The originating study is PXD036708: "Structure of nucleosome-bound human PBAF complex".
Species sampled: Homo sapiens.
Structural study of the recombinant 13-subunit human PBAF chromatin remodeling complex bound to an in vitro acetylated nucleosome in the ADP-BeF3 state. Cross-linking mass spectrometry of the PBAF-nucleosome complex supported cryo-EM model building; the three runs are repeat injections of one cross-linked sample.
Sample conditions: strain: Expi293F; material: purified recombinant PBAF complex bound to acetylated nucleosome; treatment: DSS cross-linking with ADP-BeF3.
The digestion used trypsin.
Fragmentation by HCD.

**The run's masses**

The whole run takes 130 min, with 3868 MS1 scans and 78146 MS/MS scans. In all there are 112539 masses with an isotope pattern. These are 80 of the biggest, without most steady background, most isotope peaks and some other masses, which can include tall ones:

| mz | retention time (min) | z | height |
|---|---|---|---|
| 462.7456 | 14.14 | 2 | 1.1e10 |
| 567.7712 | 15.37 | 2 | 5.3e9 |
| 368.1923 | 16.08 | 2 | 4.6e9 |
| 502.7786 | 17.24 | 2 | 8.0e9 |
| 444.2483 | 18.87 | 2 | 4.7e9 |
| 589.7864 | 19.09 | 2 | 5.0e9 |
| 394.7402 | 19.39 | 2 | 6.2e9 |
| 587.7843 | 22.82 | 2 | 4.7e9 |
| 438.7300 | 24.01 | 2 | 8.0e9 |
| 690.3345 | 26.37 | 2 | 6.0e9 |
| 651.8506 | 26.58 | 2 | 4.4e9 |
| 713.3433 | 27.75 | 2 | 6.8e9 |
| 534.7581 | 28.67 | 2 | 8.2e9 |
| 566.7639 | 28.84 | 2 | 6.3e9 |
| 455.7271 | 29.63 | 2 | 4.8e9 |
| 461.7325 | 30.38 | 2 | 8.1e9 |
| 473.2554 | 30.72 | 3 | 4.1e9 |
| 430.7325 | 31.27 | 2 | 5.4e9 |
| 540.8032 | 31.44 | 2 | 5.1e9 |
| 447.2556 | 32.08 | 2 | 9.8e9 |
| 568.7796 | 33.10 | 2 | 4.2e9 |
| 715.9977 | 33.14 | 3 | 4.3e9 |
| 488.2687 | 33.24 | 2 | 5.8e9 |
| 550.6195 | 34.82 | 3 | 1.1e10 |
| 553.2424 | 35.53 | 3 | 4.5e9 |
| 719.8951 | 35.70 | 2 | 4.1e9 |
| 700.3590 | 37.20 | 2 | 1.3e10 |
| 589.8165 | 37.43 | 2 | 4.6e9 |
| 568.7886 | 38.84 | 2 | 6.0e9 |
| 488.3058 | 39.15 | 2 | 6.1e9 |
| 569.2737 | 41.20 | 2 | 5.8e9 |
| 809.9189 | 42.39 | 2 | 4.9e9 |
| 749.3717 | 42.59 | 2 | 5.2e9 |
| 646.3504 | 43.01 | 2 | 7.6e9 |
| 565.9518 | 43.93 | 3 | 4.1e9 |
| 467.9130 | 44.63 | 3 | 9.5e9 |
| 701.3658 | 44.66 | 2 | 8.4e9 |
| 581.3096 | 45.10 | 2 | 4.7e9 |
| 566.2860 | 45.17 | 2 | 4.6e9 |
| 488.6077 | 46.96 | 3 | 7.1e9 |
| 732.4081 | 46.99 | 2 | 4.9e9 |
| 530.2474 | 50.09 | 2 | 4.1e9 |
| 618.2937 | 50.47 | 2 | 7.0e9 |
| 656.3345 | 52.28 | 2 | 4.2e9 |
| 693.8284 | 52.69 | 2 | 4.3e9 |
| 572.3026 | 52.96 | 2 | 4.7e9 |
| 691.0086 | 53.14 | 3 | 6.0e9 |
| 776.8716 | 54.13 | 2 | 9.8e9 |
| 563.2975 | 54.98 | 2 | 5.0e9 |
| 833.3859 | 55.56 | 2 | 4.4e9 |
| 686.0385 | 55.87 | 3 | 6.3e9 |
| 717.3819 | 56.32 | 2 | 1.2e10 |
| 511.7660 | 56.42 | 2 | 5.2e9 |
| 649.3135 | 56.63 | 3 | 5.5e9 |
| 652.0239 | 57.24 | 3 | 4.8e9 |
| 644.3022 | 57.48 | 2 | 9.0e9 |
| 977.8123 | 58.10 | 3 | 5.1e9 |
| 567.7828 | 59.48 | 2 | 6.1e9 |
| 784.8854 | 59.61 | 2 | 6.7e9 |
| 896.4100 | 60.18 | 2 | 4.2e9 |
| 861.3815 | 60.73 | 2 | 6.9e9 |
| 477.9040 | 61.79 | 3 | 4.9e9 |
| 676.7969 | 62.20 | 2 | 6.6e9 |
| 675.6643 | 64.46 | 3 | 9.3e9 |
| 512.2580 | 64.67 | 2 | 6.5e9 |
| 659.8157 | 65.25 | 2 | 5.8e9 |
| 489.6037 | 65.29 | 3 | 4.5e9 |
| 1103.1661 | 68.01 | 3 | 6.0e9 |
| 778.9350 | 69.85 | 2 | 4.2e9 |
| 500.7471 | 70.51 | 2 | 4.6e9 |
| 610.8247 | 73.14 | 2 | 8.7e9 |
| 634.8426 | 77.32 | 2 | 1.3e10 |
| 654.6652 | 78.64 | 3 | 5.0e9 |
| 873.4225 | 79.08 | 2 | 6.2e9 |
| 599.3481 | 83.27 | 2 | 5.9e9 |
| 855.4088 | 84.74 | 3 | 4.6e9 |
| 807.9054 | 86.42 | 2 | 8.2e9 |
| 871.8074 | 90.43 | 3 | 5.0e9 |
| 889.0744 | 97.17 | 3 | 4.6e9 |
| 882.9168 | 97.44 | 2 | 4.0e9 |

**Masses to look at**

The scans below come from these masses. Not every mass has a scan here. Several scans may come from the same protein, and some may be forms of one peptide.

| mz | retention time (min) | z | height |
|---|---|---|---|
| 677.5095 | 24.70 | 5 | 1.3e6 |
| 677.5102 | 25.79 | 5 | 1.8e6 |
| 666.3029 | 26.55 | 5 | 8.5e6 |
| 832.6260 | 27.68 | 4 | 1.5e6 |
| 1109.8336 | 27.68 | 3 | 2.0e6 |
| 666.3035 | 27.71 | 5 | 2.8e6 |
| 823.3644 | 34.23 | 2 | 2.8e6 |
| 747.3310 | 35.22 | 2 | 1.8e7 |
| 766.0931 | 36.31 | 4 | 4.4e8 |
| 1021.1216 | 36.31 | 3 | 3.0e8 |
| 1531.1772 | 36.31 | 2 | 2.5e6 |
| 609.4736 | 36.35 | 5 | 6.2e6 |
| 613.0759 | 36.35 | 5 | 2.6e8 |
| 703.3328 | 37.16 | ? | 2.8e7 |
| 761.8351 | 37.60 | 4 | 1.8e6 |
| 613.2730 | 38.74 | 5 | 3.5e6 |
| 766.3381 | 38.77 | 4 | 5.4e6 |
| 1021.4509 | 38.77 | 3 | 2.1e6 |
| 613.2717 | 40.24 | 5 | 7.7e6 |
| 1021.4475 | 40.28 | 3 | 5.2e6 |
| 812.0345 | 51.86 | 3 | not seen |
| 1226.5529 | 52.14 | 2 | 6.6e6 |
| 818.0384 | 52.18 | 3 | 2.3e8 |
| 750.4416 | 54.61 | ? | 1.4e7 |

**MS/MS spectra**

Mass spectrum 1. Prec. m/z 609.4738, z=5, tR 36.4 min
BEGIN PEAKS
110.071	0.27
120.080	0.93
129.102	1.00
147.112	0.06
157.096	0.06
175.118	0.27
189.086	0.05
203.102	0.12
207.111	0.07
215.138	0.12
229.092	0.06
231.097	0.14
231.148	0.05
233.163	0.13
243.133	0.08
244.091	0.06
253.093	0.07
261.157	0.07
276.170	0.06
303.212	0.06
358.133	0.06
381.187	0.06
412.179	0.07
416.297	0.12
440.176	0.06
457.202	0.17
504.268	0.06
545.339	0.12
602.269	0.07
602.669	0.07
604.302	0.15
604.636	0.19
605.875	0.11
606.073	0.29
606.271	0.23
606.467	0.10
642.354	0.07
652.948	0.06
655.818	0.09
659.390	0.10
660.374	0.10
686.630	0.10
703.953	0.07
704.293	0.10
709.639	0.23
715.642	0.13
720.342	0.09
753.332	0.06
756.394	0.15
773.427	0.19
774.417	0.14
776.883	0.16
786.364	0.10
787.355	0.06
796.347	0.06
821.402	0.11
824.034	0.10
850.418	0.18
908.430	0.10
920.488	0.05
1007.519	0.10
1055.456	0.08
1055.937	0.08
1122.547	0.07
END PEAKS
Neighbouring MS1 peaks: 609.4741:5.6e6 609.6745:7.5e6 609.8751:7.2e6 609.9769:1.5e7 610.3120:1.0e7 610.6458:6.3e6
First choice: no reliable match

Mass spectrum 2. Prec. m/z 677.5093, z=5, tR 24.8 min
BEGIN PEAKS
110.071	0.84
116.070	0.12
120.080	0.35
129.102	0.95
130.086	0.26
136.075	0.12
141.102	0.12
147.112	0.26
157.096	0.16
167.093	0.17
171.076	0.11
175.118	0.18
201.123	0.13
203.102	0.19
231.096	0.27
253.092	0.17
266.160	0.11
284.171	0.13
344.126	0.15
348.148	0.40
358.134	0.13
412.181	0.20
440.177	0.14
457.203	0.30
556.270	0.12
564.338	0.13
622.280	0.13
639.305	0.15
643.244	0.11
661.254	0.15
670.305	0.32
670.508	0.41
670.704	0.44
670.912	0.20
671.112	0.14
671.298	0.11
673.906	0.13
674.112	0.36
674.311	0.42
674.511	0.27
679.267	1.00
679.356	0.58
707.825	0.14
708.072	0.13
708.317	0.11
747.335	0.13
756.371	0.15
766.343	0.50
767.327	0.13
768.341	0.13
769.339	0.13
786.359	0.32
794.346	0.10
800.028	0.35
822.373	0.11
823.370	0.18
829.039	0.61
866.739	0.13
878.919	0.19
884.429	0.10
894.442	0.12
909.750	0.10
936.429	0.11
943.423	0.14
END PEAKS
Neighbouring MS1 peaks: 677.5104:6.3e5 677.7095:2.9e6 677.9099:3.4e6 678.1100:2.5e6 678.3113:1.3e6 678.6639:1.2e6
First choice: VGGNEVTELSTGSSGHDSSLFEDKNDH(+57.02)DKHK - speculative; else VGGNEVTELSTGSSGHDSSLFEDKNDHDK(+57.02)HK - speculative; else VGGNEVTELSTGSSGHDSSLFEDK(+57.02)NDHDKHK - speculative
Protein: Bromodomain-containing protein 7 (BRD7, Q9NPI1), if the peptide is right
Ion assignments under the best match: 110.07 (Imm-H), 120.08 (Imm-F), 129.10 (a2), 130.09 (y1-NH3), 147.11 (y1), 157.10 (b2), 201.12 (internal-VT), 203.10 (internal-TE-CO), 231.10 (internal-TE), 253.09 (internal-HD), 266.16 (y2-H2O), 284.17 (y2), 358.13 (internal-GGNE), 440.18 (b5-NH3), 457.20 (b5), 556.27 (b6), 639.31 (b7-H2O), 670.31 (y16+++), 673.91 (prec-H2O^5), 674.11 (prec-NH3^5), 674.31 (prec-NH3^5 M+1), 674.51 (prec-NH3^5 M+2), 747.34 (y19+++), 766.34 (y20+++), 768.34 (b8-H2O), 769.34 (b8-NH3), 786.36 (b8), 800.03 (y21+++), 829.04 (y22+++), 866.74 (y23+++), 878.92 (y14++), 909.75 (y24+++), 936.43 (y15++), 943.42 (y25+++)

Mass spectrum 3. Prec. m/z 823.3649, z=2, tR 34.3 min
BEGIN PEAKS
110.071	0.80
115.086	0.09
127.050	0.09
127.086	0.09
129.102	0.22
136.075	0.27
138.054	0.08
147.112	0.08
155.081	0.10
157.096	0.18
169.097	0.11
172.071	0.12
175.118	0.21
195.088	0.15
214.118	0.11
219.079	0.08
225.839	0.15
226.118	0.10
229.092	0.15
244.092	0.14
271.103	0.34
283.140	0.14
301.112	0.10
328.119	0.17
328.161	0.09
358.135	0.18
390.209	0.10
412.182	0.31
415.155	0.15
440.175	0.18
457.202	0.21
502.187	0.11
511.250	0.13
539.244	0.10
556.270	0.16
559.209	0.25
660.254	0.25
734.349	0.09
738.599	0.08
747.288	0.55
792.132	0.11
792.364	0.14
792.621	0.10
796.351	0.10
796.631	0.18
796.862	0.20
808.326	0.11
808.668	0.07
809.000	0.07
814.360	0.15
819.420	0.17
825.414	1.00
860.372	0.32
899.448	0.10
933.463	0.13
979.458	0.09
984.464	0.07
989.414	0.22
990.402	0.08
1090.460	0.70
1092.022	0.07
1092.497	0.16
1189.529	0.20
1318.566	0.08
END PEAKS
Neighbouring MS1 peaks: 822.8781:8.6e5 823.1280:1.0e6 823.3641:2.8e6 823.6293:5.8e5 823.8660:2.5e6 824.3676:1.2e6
First choice: VGGNEVTELSTGSSGHD - firm
Protein: Bromodomain-containing protein 7 (BRD7, Q9NPI1)
Ion assignments: 110.07 (Imm-H), 129.10 (a2), 157.10 (b2), 172.07 (internal-GN), 195.09 (internal-GH), 214.12 (b3), 229.09 (internal-GGN), 244.09 (internal-NE), 271.10 (y2), 301.11 (internal-GNE), 328.16 (b4), 358.14 (internal-GGNE), 415.16 (y4), 440.18 (b5-NH3), 457.20 (b5), 502.19 (y5), 539.24 (b6-NH3), 556.27 (b6), 559.21 (y6), 660.25 (y7), 747.29 (y8), 814.36 (prec-H2O++), 860.37 (y9), 899.45 (b9), 989.41 (y10), 1090.46 (y11), 1189.53 (y12), 1318.57 (y13)

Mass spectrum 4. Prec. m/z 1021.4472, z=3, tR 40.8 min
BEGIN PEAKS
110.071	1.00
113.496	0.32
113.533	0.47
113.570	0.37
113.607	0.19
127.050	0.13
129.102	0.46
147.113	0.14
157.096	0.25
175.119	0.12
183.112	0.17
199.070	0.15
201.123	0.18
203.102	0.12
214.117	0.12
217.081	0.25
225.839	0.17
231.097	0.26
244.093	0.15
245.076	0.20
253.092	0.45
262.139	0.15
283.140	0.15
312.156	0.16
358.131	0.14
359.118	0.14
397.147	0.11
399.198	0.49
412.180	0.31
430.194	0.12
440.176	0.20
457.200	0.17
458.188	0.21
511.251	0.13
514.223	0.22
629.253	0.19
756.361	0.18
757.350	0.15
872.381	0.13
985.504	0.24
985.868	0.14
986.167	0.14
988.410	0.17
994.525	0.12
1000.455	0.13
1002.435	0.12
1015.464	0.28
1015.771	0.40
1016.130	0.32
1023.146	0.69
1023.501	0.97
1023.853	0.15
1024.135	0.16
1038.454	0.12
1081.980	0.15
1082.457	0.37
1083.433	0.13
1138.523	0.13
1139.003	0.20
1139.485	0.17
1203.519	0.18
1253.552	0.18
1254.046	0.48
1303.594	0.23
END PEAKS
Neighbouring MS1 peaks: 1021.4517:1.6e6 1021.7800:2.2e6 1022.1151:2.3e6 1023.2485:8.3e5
Relative to scan 3, this peptide measures about 1416.60 Da heavier. Recurring here: that scan's b2, b3 and b5.
First choice: VGGNEVTELSTGSSGHDSSLFEDKN(+0.98)DHDK - good
Protein: Bromodomain-containing protein 7 (BRD7, Q9NPI1)
Ion assignments: 110.07 (Imm-H), 129.10 (a2), 147.11 (y1), 157.10 (b2), 214.12 (b3), 262.14 (y2), 397.15 (internal-SGHD), 399.20 (y3), 440.18 (b5-NH3), 457.20 (b5), 514.22 (y4), 629.25 (y5), 757.35 (y6), 872.38 (y7), 988.41 (y18++), 1015.46 (prec-H2O+++), 1015.77 (prec-NH3+++), 1082.46 (y20++), 1139.00 (y21++), 1203.52 (y22++), 1254.05 (y23++), 1303.59 (y24++)

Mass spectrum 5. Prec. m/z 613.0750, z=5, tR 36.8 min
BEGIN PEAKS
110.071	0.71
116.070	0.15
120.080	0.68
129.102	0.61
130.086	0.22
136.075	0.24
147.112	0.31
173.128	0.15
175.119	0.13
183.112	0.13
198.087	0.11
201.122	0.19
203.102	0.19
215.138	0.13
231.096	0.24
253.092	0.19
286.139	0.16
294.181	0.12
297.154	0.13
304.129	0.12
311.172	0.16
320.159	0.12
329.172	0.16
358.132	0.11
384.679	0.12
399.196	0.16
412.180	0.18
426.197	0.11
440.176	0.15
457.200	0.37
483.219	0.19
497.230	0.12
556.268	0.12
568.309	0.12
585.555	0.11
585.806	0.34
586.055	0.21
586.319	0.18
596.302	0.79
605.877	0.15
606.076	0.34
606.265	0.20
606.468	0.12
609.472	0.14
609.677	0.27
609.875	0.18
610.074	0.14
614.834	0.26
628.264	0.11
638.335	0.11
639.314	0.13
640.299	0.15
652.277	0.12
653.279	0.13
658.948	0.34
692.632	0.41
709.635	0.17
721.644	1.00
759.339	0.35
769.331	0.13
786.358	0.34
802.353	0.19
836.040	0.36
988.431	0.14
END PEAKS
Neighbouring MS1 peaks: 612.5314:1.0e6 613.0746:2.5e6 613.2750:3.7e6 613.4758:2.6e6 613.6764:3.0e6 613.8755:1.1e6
Against scan 4, the neutral mass is about 0.98 Da lighter. Shared peaks include scan 4's b5, y1 and y3. Shifted by that mass: scan 4's y5 to 628.26.
First choice: VGGNEVTELSTGSSGHDSSLFEDKNDHDK - good
Protein: Bromodomain-containing protein 7 (BRD7, Q9NPI1)
Ion assignments: 110.07 (Imm-H), 120.08 (Imm-F), 129.10 (a2), 130.09 (y1-NH3), 147.11 (y1), 173.13 (internal-VT-CO), 183.11 (internal-VT-H2O), 201.12 (internal-VT), 203.10 (internal-TE-CO), 231.10 (internal-TE), 253.09 (internal-HD), 358.13 (internal-GGNE), 399.20 (y3), 440.18 (b5-NH3), 457.20 (b5), 556.27 (b6), 609.47 (prec-H2O^5), 609.68 (prec-NH3^5), 609.88 (prec-NH3^5 M+1), 610.07 (prec-NH3^5 M+2), 628.26 (y5), 639.31 (b7-H2O), 658.95 (y18+++), 692.63 (y19+++), 721.64 (y20+++), 759.34 (y21+++), 769.33 (b8-NH3), 786.36 (b8), 802.35 (y22+++), 836.04 (y23+++)

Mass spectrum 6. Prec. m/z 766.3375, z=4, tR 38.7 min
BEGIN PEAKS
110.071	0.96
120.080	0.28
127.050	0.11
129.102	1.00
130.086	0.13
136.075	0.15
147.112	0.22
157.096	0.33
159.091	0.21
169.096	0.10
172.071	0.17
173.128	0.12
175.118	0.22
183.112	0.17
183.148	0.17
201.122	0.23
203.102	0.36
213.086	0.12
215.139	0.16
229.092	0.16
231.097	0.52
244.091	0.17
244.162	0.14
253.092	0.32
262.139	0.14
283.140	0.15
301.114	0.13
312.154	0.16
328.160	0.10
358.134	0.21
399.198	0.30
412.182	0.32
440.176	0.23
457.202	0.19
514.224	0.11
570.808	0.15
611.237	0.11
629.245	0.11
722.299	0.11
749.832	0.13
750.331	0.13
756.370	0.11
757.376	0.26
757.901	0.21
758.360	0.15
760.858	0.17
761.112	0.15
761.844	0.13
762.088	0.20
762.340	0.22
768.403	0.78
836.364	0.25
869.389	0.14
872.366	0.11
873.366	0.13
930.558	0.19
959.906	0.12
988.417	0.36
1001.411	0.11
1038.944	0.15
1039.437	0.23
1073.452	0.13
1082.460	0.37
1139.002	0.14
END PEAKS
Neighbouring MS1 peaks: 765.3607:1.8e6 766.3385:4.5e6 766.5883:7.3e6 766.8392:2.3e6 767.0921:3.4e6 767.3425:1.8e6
The same neutral mass as scan 4, at another charge, but 2 min earlier. The peaks in common include that scan's y2, y3, y4, y5, y7, y18++, y20++ and y21++.
First choice: VGGNEVTELSTGSSGHDSSLFEDKN(+0.98)DHDK - firm
Protein: Bromodomain-containing protein 7 (BRD7, Q9NPI1)
Ion assignments: 110.07 (Imm-H), 120.08 (Imm-F), 129.10 (a2), 130.09 (y1-NH3), 147.11 (y1), 157.10 (b2), 172.07 (internal-GN), 173.13 (internal-VT-CO), 183.11 (internal-VT-H2O), 201.12 (internal-VT), 203.10 (internal-TE-CO), 213.09 (internal-TE-H2O), 229.09 (internal-GGN), 231.10 (internal-TE), 244.09 (internal-NE), 253.09 (internal-HD), 262.14 (y2), 301.11 (internal-GNE), 328.16 (b4), 358.13 (internal-GGNE), 399.20 (y3), 440.18 (b5-NH3), 457.20 (b5), 514.22 (y4), 611.24 (y5-H2O), 629.25 (y5), 761.84 (prec-H2O++++), 762.09 (prec-NH3++++), 762.34 (prec-NH3++++ M+1), 836.36 (y23+++), 869.39 (y24+++), 872.37 (y7), 959.91 (y17++), 988.42 (y18++), 1001.41 (y8), 1038.94 (y19++), 1039.44 (y19++ M+1), 1073.45 (y20-H2O++), 1082.46 (y20++), 1139.00 (y21++)

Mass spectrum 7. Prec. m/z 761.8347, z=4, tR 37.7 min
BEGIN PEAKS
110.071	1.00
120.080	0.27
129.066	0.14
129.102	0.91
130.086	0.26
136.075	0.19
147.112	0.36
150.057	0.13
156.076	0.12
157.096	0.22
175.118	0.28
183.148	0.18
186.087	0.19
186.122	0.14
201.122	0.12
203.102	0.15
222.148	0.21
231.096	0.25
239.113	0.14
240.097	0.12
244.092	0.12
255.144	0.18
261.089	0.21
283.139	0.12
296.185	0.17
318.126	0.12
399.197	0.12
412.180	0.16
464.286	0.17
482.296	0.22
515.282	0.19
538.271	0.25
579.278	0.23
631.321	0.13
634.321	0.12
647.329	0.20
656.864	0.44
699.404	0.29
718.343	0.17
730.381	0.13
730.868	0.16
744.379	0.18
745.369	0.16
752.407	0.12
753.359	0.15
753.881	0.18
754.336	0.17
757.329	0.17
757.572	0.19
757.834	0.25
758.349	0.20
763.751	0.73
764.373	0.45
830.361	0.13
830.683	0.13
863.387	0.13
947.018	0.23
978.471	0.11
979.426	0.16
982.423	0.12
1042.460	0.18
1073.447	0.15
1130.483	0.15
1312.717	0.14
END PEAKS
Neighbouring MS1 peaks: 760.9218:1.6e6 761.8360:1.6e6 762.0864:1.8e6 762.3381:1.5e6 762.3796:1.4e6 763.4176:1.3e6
First choice: VGGNEVTELSTGSSGHDSSLFEDKN(-17.03)DHDK - speculative
Protein: Bromodomain-containing protein 7 (BRD7, Q9NPI1), if the peptide is right
Ion assignments: 110.07 (Imm-H), 120.08 (Imm-F), 129.10 (a2), 130.09 (y1-NH3), 147.11 (y1), 157.10 (b2), 186.12 (a3), 399.20 (y3), 538.27 (b6-H2O), 757.33 (prec-H2O++++), 757.57 (prec-NH3++++), 757.83 (y13-H2O++), 830.36 (y23+++), 863.39 (y24+++), 979.43 (y18++), 982.42 (y28+++), 1073.45 (y20++), 1130.48 (y9)

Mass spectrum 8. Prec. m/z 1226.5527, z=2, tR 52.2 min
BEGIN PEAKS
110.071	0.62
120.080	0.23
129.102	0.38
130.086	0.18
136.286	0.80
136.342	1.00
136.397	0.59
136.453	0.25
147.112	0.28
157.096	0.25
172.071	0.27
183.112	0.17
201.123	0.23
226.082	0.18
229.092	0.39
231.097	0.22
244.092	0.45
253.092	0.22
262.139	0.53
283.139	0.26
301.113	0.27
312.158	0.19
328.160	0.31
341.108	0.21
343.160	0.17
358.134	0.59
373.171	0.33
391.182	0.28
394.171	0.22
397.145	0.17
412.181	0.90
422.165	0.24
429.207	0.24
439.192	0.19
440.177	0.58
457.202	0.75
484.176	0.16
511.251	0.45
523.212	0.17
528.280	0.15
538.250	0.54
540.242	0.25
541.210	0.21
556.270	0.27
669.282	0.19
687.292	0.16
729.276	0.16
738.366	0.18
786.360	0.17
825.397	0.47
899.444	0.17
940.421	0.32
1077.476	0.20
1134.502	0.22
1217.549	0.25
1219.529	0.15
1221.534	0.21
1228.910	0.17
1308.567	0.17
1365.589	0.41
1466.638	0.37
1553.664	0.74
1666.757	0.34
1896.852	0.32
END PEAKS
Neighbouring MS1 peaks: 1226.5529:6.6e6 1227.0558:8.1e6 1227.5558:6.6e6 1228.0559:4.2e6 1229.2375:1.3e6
Relative to scan 5, this peptide measures about 609.25 Da lighter. Shared peaks include scan 5's b5, b6, b8 and y1.
First choice: VGGNEVTELSTGSSGHDSSLFEDK - firm
Protein: Bromodomain-containing protein 7 (BRD7, Q9NPI1)
Ion assignments: 110.07 (Imm-H), 120.08 (Imm-F), 129.10 (a2), 130.09 (y1-NH3), 147.11 (y1), 157.10 (b2), 172.07 (internal-GN), 183.11 (internal-VT-H2O), 201.12 (internal-VT), 226.08 (internal-NE-H2O), 229.09 (internal-GGN), 231.10 (internal-TE), 244.09 (internal-NE), 253.09 (internal-HD), 262.14 (y2), 301.11 (internal-GNE), 328.16 (b4), 343.16 (internal-NEV), 358.13 (internal-GGNE), 373.17 (y3-H2O), 391.18 (y3), 397.15 (internal-SGHD), 429.21 (a5), 439.19 (b5-H2O), 440.18 (b5-NH3), 457.20 (b5), 528.28 (a6), 538.25 (y4), 556.27 (b6), 738.37 (y6), 786.36 (b8), 825.40 (y7), 899.44 (b9), 940.42 (y8), 1077.48 (y9), 1134.50 (y10), 1217.55 (prec-H2O++), 1221.53 (y11), 1308.57 (y12), 1365.59 (y13), 1466.64 (y14), 1553.66 (y15), 1666.76 (y16), 1896.85 (y18)

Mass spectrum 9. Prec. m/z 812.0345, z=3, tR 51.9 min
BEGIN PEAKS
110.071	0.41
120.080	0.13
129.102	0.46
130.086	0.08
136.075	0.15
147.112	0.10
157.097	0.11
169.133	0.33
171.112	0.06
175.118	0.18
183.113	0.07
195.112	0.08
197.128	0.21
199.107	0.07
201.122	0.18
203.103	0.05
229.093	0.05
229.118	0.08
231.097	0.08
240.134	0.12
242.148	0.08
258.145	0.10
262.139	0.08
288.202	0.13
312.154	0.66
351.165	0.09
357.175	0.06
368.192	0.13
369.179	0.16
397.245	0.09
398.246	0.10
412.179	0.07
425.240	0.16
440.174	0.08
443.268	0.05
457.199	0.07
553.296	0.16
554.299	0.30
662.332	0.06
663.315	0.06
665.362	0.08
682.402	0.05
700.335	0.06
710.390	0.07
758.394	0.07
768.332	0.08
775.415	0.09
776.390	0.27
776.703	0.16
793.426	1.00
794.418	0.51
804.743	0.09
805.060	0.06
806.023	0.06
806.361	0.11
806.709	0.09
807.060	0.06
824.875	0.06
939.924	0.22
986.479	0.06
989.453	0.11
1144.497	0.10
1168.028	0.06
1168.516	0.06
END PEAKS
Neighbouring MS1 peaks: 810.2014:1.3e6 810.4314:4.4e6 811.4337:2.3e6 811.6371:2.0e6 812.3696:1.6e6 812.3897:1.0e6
First choice: no confident match

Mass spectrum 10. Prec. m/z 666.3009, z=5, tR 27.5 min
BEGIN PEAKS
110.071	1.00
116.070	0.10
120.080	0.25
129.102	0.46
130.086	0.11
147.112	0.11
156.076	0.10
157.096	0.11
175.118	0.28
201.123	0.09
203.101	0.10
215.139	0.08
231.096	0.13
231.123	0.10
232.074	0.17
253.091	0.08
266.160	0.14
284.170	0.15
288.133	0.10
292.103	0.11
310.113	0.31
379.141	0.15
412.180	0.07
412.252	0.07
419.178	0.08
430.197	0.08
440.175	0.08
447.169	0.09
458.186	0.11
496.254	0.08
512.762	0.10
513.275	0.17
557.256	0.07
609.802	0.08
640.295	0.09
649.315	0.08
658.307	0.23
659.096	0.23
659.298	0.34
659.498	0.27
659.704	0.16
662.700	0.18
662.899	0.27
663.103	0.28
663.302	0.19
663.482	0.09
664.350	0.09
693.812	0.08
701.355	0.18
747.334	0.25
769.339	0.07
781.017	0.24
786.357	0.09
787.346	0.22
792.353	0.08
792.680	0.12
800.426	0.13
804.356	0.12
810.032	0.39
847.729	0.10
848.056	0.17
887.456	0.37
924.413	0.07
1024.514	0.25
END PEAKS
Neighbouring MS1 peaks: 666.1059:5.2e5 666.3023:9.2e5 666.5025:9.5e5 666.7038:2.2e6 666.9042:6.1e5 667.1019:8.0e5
Compared with scan 6, this peptide measures about 265.15 Da heavier. Shared peaks include scan 6's b2 and y1. Moved by the same mass: that scan's y3 to 664.35 (y5 here).
First choice: VGGN(+0.98)EVTELSTGSSGHDSSLFEDKNDHDKHK - good
Protein: Bromodomain-containing protein 7 (BRD7, Q9NPI1)
Ion assignments: 110.07 (Imm-H), 120.08 (Imm-F), 129.10 (a2), 130.09 (y1-NH3), 147.11 (y1), 157.10 (b2), 201.12 (internal-VT), 203.10 (internal-TE-CO), 231.10 (internal-TE), 253.09 (internal-HD), 266.16 (y2-H2O), 284.17 (y2), 310.11 (internal-GHD), 440.18 (b5-H2O), 458.19 (b5), 557.26 (b6), 640.30 (b7-H2O), 658.31 (b7), 662.70 (prec-H2O^5), 662.90 (prec-NH3^5), 663.10 (prec-NH3^5 M+1), 663.30 (prec-NH3^5 M+2), 664.35 (y5), 747.33 (y20+++), 769.34 (b8-H2O), 781.02 (y21+++), 787.35 (b8), 810.03 (y22+++), 847.73 (y23+++), 848.06 (y23+++ M+1), 924.41 (y25+++)

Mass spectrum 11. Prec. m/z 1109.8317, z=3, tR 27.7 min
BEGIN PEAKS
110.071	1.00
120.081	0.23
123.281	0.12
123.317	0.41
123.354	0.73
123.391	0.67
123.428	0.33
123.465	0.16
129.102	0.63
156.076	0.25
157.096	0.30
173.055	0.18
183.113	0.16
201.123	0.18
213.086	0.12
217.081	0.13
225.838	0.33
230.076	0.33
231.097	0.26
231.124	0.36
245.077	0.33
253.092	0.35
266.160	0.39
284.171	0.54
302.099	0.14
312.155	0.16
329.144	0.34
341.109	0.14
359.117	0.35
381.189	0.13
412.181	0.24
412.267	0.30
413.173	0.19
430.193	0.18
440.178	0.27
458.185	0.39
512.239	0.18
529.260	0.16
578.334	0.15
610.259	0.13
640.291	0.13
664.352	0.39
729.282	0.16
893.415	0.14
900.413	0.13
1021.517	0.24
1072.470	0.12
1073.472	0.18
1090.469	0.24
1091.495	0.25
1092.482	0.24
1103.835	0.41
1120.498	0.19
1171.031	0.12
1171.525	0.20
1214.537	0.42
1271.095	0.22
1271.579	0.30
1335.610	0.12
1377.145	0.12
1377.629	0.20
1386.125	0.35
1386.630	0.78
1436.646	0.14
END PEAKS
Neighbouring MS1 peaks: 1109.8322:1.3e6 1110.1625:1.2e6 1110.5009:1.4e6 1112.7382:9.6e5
Same neutral mass as scan 10, at another charge and at about the same time. Shared peaks include that scan's b2, b5, y2 and y5.
First choice: VGGN(+0.98)EVTELSTGSSGHDSSLFEDKNDHDKHK - good
Protein: Bromodomain-containing protein 7 (BRD7, Q9NPI1)
Ion assignments: 110.07 (Imm-H), 120.08 (Imm-F), 129.10 (a2), 157.10 (b2), 173.06 (internal-GN(+0.98)), 183.11 (internal-VT-H2O), 201.12 (internal-VT), 213.09 (internal-TE-H2O), 217.08 (internal-N(+0.98)E-CO), 230.08 (internal-ND), 231.10 (internal-TE), 245.08 (internal-N(+0.98)E), 253.09 (internal-HD), 266.16 (y2-H2O), 284.17 (y2), 302.10 (internal-GN(+0.98)E), 329.14 (b4), 359.12 (internal-GGN(+0.98)E), 381.19 (y6-H2O++), 412.27 (y3), 430.19 (a5), 440.18 (b5-H2O), 458.19 (b5), 640.29 (b7-H2O), 664.35 (y5), 893.42 (y7), 1021.52 (y8), 1103.84 (prec-H2O+++), 1120.50 (y20++), 1171.03 (y21++), 1171.53 (y21++ M+1), 1214.54 (y22++), 1271.10 (y23++), 1335.61 (y24++), 1377.63 (y25-NH3++), 1386.13 (y25++), 1386.63 (y25++ M+1)

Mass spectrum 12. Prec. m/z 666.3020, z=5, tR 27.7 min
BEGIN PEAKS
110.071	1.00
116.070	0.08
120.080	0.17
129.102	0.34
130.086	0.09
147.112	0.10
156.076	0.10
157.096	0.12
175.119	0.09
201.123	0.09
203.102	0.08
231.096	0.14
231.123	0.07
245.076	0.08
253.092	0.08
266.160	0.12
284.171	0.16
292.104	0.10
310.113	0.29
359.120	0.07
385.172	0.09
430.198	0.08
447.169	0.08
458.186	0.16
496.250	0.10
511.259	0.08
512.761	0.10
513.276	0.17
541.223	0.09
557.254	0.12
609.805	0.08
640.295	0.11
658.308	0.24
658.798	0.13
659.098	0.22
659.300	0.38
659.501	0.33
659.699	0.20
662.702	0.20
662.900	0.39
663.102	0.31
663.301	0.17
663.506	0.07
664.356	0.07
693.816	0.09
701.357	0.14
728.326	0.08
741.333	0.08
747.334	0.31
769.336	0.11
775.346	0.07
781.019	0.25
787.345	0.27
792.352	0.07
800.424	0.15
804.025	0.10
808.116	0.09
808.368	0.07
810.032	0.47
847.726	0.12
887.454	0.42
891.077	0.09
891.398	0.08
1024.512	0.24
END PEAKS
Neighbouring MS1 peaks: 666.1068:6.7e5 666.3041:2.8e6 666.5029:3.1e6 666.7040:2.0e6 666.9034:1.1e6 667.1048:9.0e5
The same neutral mass as scan 11, at another charge and at about the same time. Recurring here: scan 11's b2, b5, y2 and y5.
First choice: VGGN(+0.98)EVTELSTGSSGHDSSLFEDKNDHDKHK - good
Protein: Bromodomain-containing protein 7 (BRD7, Q9NPI1)
Ion assignments: 110.07 (Imm-H), 120.08 (Imm-F), 129.10 (a2), 130.09 (y1-NH3), 147.11 (y1), 157.10 (b2), 201.12 (internal-VT), 203.10 (internal-TE-CO), 231.10 (internal-TE), 245.08 (internal-N(+0.98)E), 253.09 (internal-HD), 266.16 (y2-H2O), 284.17 (y2), 310.11 (internal-GHD), 359.12 (internal-GGN(+0.98)E), 458.19 (b5), 511.26 (y8++), 557.25 (b6), 640.30 (b7-H2O), 658.31 (b7), 662.70 (prec-H2O^5), 662.90 (prec-NH3^5), 663.10 (prec-NH3^5 M+1), 663.30 (prec-NH3^5 M+2), 663.51 (prec-NH3^5 M+3), 664.36 (y5), 728.33 (y19+++), 747.33 (y20+++), 769.34 (b8-H2O), 781.02 (y21+++), 787.35 (b8), 810.03 (y22+++), 847.73 (y23+++)

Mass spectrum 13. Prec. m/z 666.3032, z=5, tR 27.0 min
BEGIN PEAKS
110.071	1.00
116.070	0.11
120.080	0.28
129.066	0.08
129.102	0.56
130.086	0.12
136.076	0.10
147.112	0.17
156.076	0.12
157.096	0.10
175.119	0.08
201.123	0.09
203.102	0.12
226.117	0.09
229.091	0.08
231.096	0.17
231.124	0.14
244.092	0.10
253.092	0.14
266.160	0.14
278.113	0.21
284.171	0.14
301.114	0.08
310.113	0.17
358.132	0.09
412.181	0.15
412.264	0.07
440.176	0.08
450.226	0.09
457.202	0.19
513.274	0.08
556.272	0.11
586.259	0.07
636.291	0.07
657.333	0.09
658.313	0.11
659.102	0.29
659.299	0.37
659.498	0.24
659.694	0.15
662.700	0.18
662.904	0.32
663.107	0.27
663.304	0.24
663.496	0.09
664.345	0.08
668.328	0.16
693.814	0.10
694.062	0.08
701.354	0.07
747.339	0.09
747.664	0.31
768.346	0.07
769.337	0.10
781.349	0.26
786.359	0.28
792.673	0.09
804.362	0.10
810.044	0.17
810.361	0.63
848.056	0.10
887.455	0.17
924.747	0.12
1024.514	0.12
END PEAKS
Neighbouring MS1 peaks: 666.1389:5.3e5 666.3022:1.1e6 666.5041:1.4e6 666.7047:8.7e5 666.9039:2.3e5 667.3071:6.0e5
The same precursor as scan 12. A modification may sit on another residue here, which would move the fragments between the two sites. The peaks in common include scan 12's b2, y1, y2 and y5.
First choice: VGGNEVTELSTGSSGHDSSLFEDKN(+0.98)DHDKHK - tentative; else VGGNEVTELSTGSSGHDSSLFEDKNDHDKHK via the M+1 peak - speculative
Protein: Bromodomain-containing protein 7 (BRD7, Q9NPI1), if the peptide is right
Ion assignments under the best match: 110.07 (Imm-H), 120.08 (Imm-F), 129.10 (a2), 130.09 (y1-NH3), 147.11 (y1), 157.10 (b2), 201.12 (internal-VT), 203.10 (internal-TE-CO), 229.09 (internal-GGN), 231.10 (internal-TE), 244.09 (internal-NE), 253.09 (internal-HD), 266.16 (y2-H2O), 284.17 (y2), 301.11 (internal-GNE), 310.11 (internal-GHD), 358.13 (internal-GGNE), 412.26 (y3), 440.18 (b5-NH3), 457.20 (b5), 556.27 (b6), 662.70 (prec-H2O^5), 662.90 (prec-NH3^5), 663.11 (prec-NH3^5 M+1), 663.30 (prec-NH3^5 M+2), 664.35 (y5), 747.66 (y20+++), 768.35 (b8-H2O), 769.34 (b8-NH3), 781.35 (y21+++), 786.36 (b8), 810.36 (y22+++), 848.06 (y23+++), 924.75 (y25+++)

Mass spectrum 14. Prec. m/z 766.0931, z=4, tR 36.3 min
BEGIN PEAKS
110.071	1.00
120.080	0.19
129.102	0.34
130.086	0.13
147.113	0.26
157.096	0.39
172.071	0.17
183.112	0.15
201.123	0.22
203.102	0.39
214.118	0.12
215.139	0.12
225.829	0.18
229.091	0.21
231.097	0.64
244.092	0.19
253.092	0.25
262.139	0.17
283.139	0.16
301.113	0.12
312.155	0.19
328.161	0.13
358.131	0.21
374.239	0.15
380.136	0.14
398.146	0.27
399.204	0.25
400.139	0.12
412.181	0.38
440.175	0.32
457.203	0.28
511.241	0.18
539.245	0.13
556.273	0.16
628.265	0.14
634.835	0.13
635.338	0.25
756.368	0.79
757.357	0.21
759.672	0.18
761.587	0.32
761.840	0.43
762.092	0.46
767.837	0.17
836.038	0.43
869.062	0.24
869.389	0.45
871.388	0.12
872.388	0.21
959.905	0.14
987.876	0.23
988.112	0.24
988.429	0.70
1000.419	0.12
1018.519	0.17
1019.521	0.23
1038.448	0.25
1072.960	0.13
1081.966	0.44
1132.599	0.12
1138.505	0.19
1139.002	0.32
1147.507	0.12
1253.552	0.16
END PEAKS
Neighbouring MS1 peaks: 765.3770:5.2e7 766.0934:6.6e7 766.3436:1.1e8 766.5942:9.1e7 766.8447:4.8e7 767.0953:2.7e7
Same neutral mass as scan 5, at another charge. The peaks in common include that scan's b5, b6, y1, y3, y5 and y23+++.
First choice: VGGNEVTELSTGSSGHDSSLFEDKNDHDK - firm
Protein: Bromodomain-containing protein 7 (BRD7, Q9NPI1)
Ion assignments: 110.07 (Imm-H), 120.08 (Imm-F), 129.10 (a2), 130.09 (y1-NH3), 147.11 (y1), 157.10 (b2), 172.07 (internal-GN), 183.11 (internal-VT-H2O), 201.12 (internal-VT), 203.10 (internal-TE-CO), 214.12 (b3), 229.09 (internal-GGN), 231.10 (internal-TE), 244.09 (internal-NE), 253.09 (internal-HD), 262.14 (y2), 301.11 (internal-GNE), 328.16 (b4), 399.20 (y3), 440.18 (b5-NH3), 457.20 (b5), 539.25 (b6-NH3), 556.27 (b6), 628.27 (y5), 756.37 (y6), 761.59 (prec-H2O++++), 761.84 (prec-NH3++++), 762.09 (prec-NH3++++ M+1), 836.04 (y23+++), 869.06 (y24+++), 869.39 (y24+++ M+1), 871.39 (y7), 872.39 (y15++), 988.11 (y28+++), 1000.42 (y8), 1038.45 (y19++), 1072.96 (y20-H2O++), 1081.97 (y20++), 1138.51 (y21++), 1139.00 (y21++ M+1), 1147.51 (y9), 1253.55 (y23++)

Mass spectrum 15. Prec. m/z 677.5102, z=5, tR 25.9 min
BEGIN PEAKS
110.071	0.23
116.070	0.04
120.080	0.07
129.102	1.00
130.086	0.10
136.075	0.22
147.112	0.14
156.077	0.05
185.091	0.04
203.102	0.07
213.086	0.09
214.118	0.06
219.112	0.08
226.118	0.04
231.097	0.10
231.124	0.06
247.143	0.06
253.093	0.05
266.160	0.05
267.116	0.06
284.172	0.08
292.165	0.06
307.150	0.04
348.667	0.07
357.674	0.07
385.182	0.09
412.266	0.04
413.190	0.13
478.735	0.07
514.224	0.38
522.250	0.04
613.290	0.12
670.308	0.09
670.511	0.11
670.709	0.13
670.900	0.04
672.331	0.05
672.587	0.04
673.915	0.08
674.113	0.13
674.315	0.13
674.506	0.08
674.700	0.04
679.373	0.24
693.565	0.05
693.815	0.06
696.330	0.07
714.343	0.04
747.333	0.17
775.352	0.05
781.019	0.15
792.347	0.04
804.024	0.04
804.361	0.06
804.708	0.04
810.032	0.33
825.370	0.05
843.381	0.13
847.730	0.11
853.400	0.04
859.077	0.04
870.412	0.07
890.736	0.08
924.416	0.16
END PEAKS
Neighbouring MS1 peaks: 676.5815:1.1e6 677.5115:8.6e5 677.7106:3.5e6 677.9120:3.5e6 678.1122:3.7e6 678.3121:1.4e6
First choice: (+57.02)-VGGNEVTELSTGSSGHDSSLFEDKNDHDKHK - tentative
Protein: Bromodomain-containing protein 7 (BRD7, Q9NPI1), if the peptide is right
Ion assignments: 110.07 (Imm-H), 120.08 (Imm-F), 129.10 (a1), 130.09 (y1-NH3), 147.11 (y1), 203.10 (internal-TE-CO), 213.09 (internal-TE-H2O), 214.12 (b2), 231.10 (internal-TE), 253.09 (internal-HD), 266.16 (y2-H2O), 284.17 (y2), 385.18 (b4), 412.27 (y3), 514.22 (b5), 613.29 (b6), 670.31 (y17+++), 673.92 (prec-H2O^5), 674.11 (prec-NH3^5), 674.32 (prec-NH3^5 M+1), 696.33 (b7-H2O), 714.34 (b7), 747.33 (y20+++), 781.02 (y21+++), 810.03 (y22+++), 825.37 (b8-H2O), 843.38 (b8), 847.73 (y23+++), 890.74 (y24+++), 924.42 (y25+++)

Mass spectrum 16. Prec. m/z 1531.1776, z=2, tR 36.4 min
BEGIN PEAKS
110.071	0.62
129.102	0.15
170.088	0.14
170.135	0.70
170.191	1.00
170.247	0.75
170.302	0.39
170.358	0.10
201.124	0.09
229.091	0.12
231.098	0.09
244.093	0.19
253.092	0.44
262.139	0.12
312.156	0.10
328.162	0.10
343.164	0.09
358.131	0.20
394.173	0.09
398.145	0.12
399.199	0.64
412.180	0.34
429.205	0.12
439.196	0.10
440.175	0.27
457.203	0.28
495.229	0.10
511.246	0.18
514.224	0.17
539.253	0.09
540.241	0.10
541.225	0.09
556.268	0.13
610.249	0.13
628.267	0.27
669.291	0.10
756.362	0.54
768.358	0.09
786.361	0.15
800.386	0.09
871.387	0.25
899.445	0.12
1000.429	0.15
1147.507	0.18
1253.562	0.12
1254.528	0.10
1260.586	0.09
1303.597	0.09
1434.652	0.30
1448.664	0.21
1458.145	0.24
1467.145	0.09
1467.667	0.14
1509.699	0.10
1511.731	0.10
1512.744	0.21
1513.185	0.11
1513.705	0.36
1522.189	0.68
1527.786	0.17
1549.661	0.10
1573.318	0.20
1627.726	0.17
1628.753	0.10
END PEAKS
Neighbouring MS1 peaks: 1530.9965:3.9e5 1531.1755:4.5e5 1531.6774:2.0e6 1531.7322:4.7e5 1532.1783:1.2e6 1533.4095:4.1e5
Same neutral mass as scan 5, at another charge and at about the same time. The peaks in common include scan 5's b5, b6, b8, y3 and y5.
First choice: VGGNEVTELSTGSSGHDSSLFEDKNDHDK - firm
Protein: Bromodomain-containing protein 7 (BRD7, Q9NPI1)
Ion assignments: 110.07 (Imm-H), 129.10 (a2), 201.12 (internal-VT), 229.09 (internal-GGN), 231.10 (internal-TE), 244.09 (internal-NE), 253.09 (internal-HD), 262.14 (y2), 328.16 (b4), 399.20 (y3), 429.21 (a5), 439.20 (b5-H2O), 440.18 (b5-NH3), 457.20 (b5), 495.23 (internal-KNDH), 514.22 (y4), 539.25 (b6-NH3), 556.27 (b6), 610.25 (y5-H2O), 628.27 (y5), 756.36 (y6), 768.36 (b8-H2O), 786.36 (b8), 871.39 (y7), 899.45 (b9), 1000.43 (y8), 1147.51 (y9), 1253.56 (y23++), 1260.59 (y10), 1434.65 (y12), 1458.15 (b28++), 1522.19 (prec-H2O++), 1549.66 (y13), 1627.73 (b17)

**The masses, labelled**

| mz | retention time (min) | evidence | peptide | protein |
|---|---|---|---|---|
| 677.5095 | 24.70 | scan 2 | VGGNEVTELSTGSSGHDSSLFEDKNDH(+57.02)DKHK (only a guess) | BRD7, if the peptide is right |
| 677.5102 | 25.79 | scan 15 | (+57.02)-VGGNEVTELSTGSSGHDSSLFEDKNDHDKHK (only a guess) | BRD7, if the peptide is right |
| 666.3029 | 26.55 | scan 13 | VGGNEVTELSTGSSGHDSSLFEDKN(+0.98)DHDKHK (uncertain) | BRD7, if the peptide is right |
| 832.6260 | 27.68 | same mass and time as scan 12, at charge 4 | VGGN(+0.98)EVTELSTGSSGHDSSLFEDKNDHDKHK | BRD7 |
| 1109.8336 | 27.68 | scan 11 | VGGN(+0.98)EVTELSTGSSGHDSSLFEDKNDHDKHK | BRD7 |
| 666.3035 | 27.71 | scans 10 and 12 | VGGN(+0.98)EVTELSTGSSGHDSSLFEDKNDHDKHK | BRD7 |
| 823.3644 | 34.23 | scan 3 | VGGNEVTELSTGSSGHD | BRD7 |
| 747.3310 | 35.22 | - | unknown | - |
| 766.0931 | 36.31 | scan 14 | VGGNEVTELSTGSSGHDSSLFEDKNDHDK | BRD7 |
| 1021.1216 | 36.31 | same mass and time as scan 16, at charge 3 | VGGNEVTELSTGSSGHDSSLFEDKNDHDK | BRD7 |
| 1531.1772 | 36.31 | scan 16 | VGGNEVTELSTGSSGHDSSLFEDKNDHDK | BRD7 |
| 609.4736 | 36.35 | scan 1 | unknown | - |
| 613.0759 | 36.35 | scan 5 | VGGNEVTELSTGSSGHDSSLFEDKNDHDK | BRD7 |
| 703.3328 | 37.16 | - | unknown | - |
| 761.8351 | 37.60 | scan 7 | VGGNEVTELSTGSSGHDSSLFEDKN(-17.03)DHDK (only a guess) | BRD7, if the peptide is right |
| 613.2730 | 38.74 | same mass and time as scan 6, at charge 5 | VGGNEVTELSTGSSGHDSSLFEDKN(+0.98)DHDK | BRD7 |
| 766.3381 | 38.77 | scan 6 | VGGNEVTELSTGSSGHDSSLFEDKN(+0.98)DHDK | BRD7 |
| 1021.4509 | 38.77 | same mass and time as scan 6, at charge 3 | VGGNEVTELSTGSSGHDSSLFEDKN(+0.98)DHDK | BRD7 |
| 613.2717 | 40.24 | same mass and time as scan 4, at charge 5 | VGGNEVTELSTGSSGHDSSLFEDKN(+0.98)DHDK | BRD7 |
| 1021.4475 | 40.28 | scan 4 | VGGNEVTELSTGSSGHDSSLFEDKN(+0.98)DHDK | BRD7 |
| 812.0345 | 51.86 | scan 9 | unknown | - |
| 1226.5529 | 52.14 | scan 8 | VGGNEVTELSTGSSGHDSSLFEDK | BRD7 |
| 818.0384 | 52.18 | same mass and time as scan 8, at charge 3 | VGGNEVTELSTGSSGHDSSLFEDK | BRD7 |
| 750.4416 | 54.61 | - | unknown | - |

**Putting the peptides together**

- Scans 3, 4, 5, 6, 8, 10, 11, 12, 14 and 16: 4 peptides of Bromodomain-containing protein 7 (BRD7, Q9NPI1). These scans cover residues 29-59 of its 651 residues. Scans 2, 7, 13 and 15 may belong here too.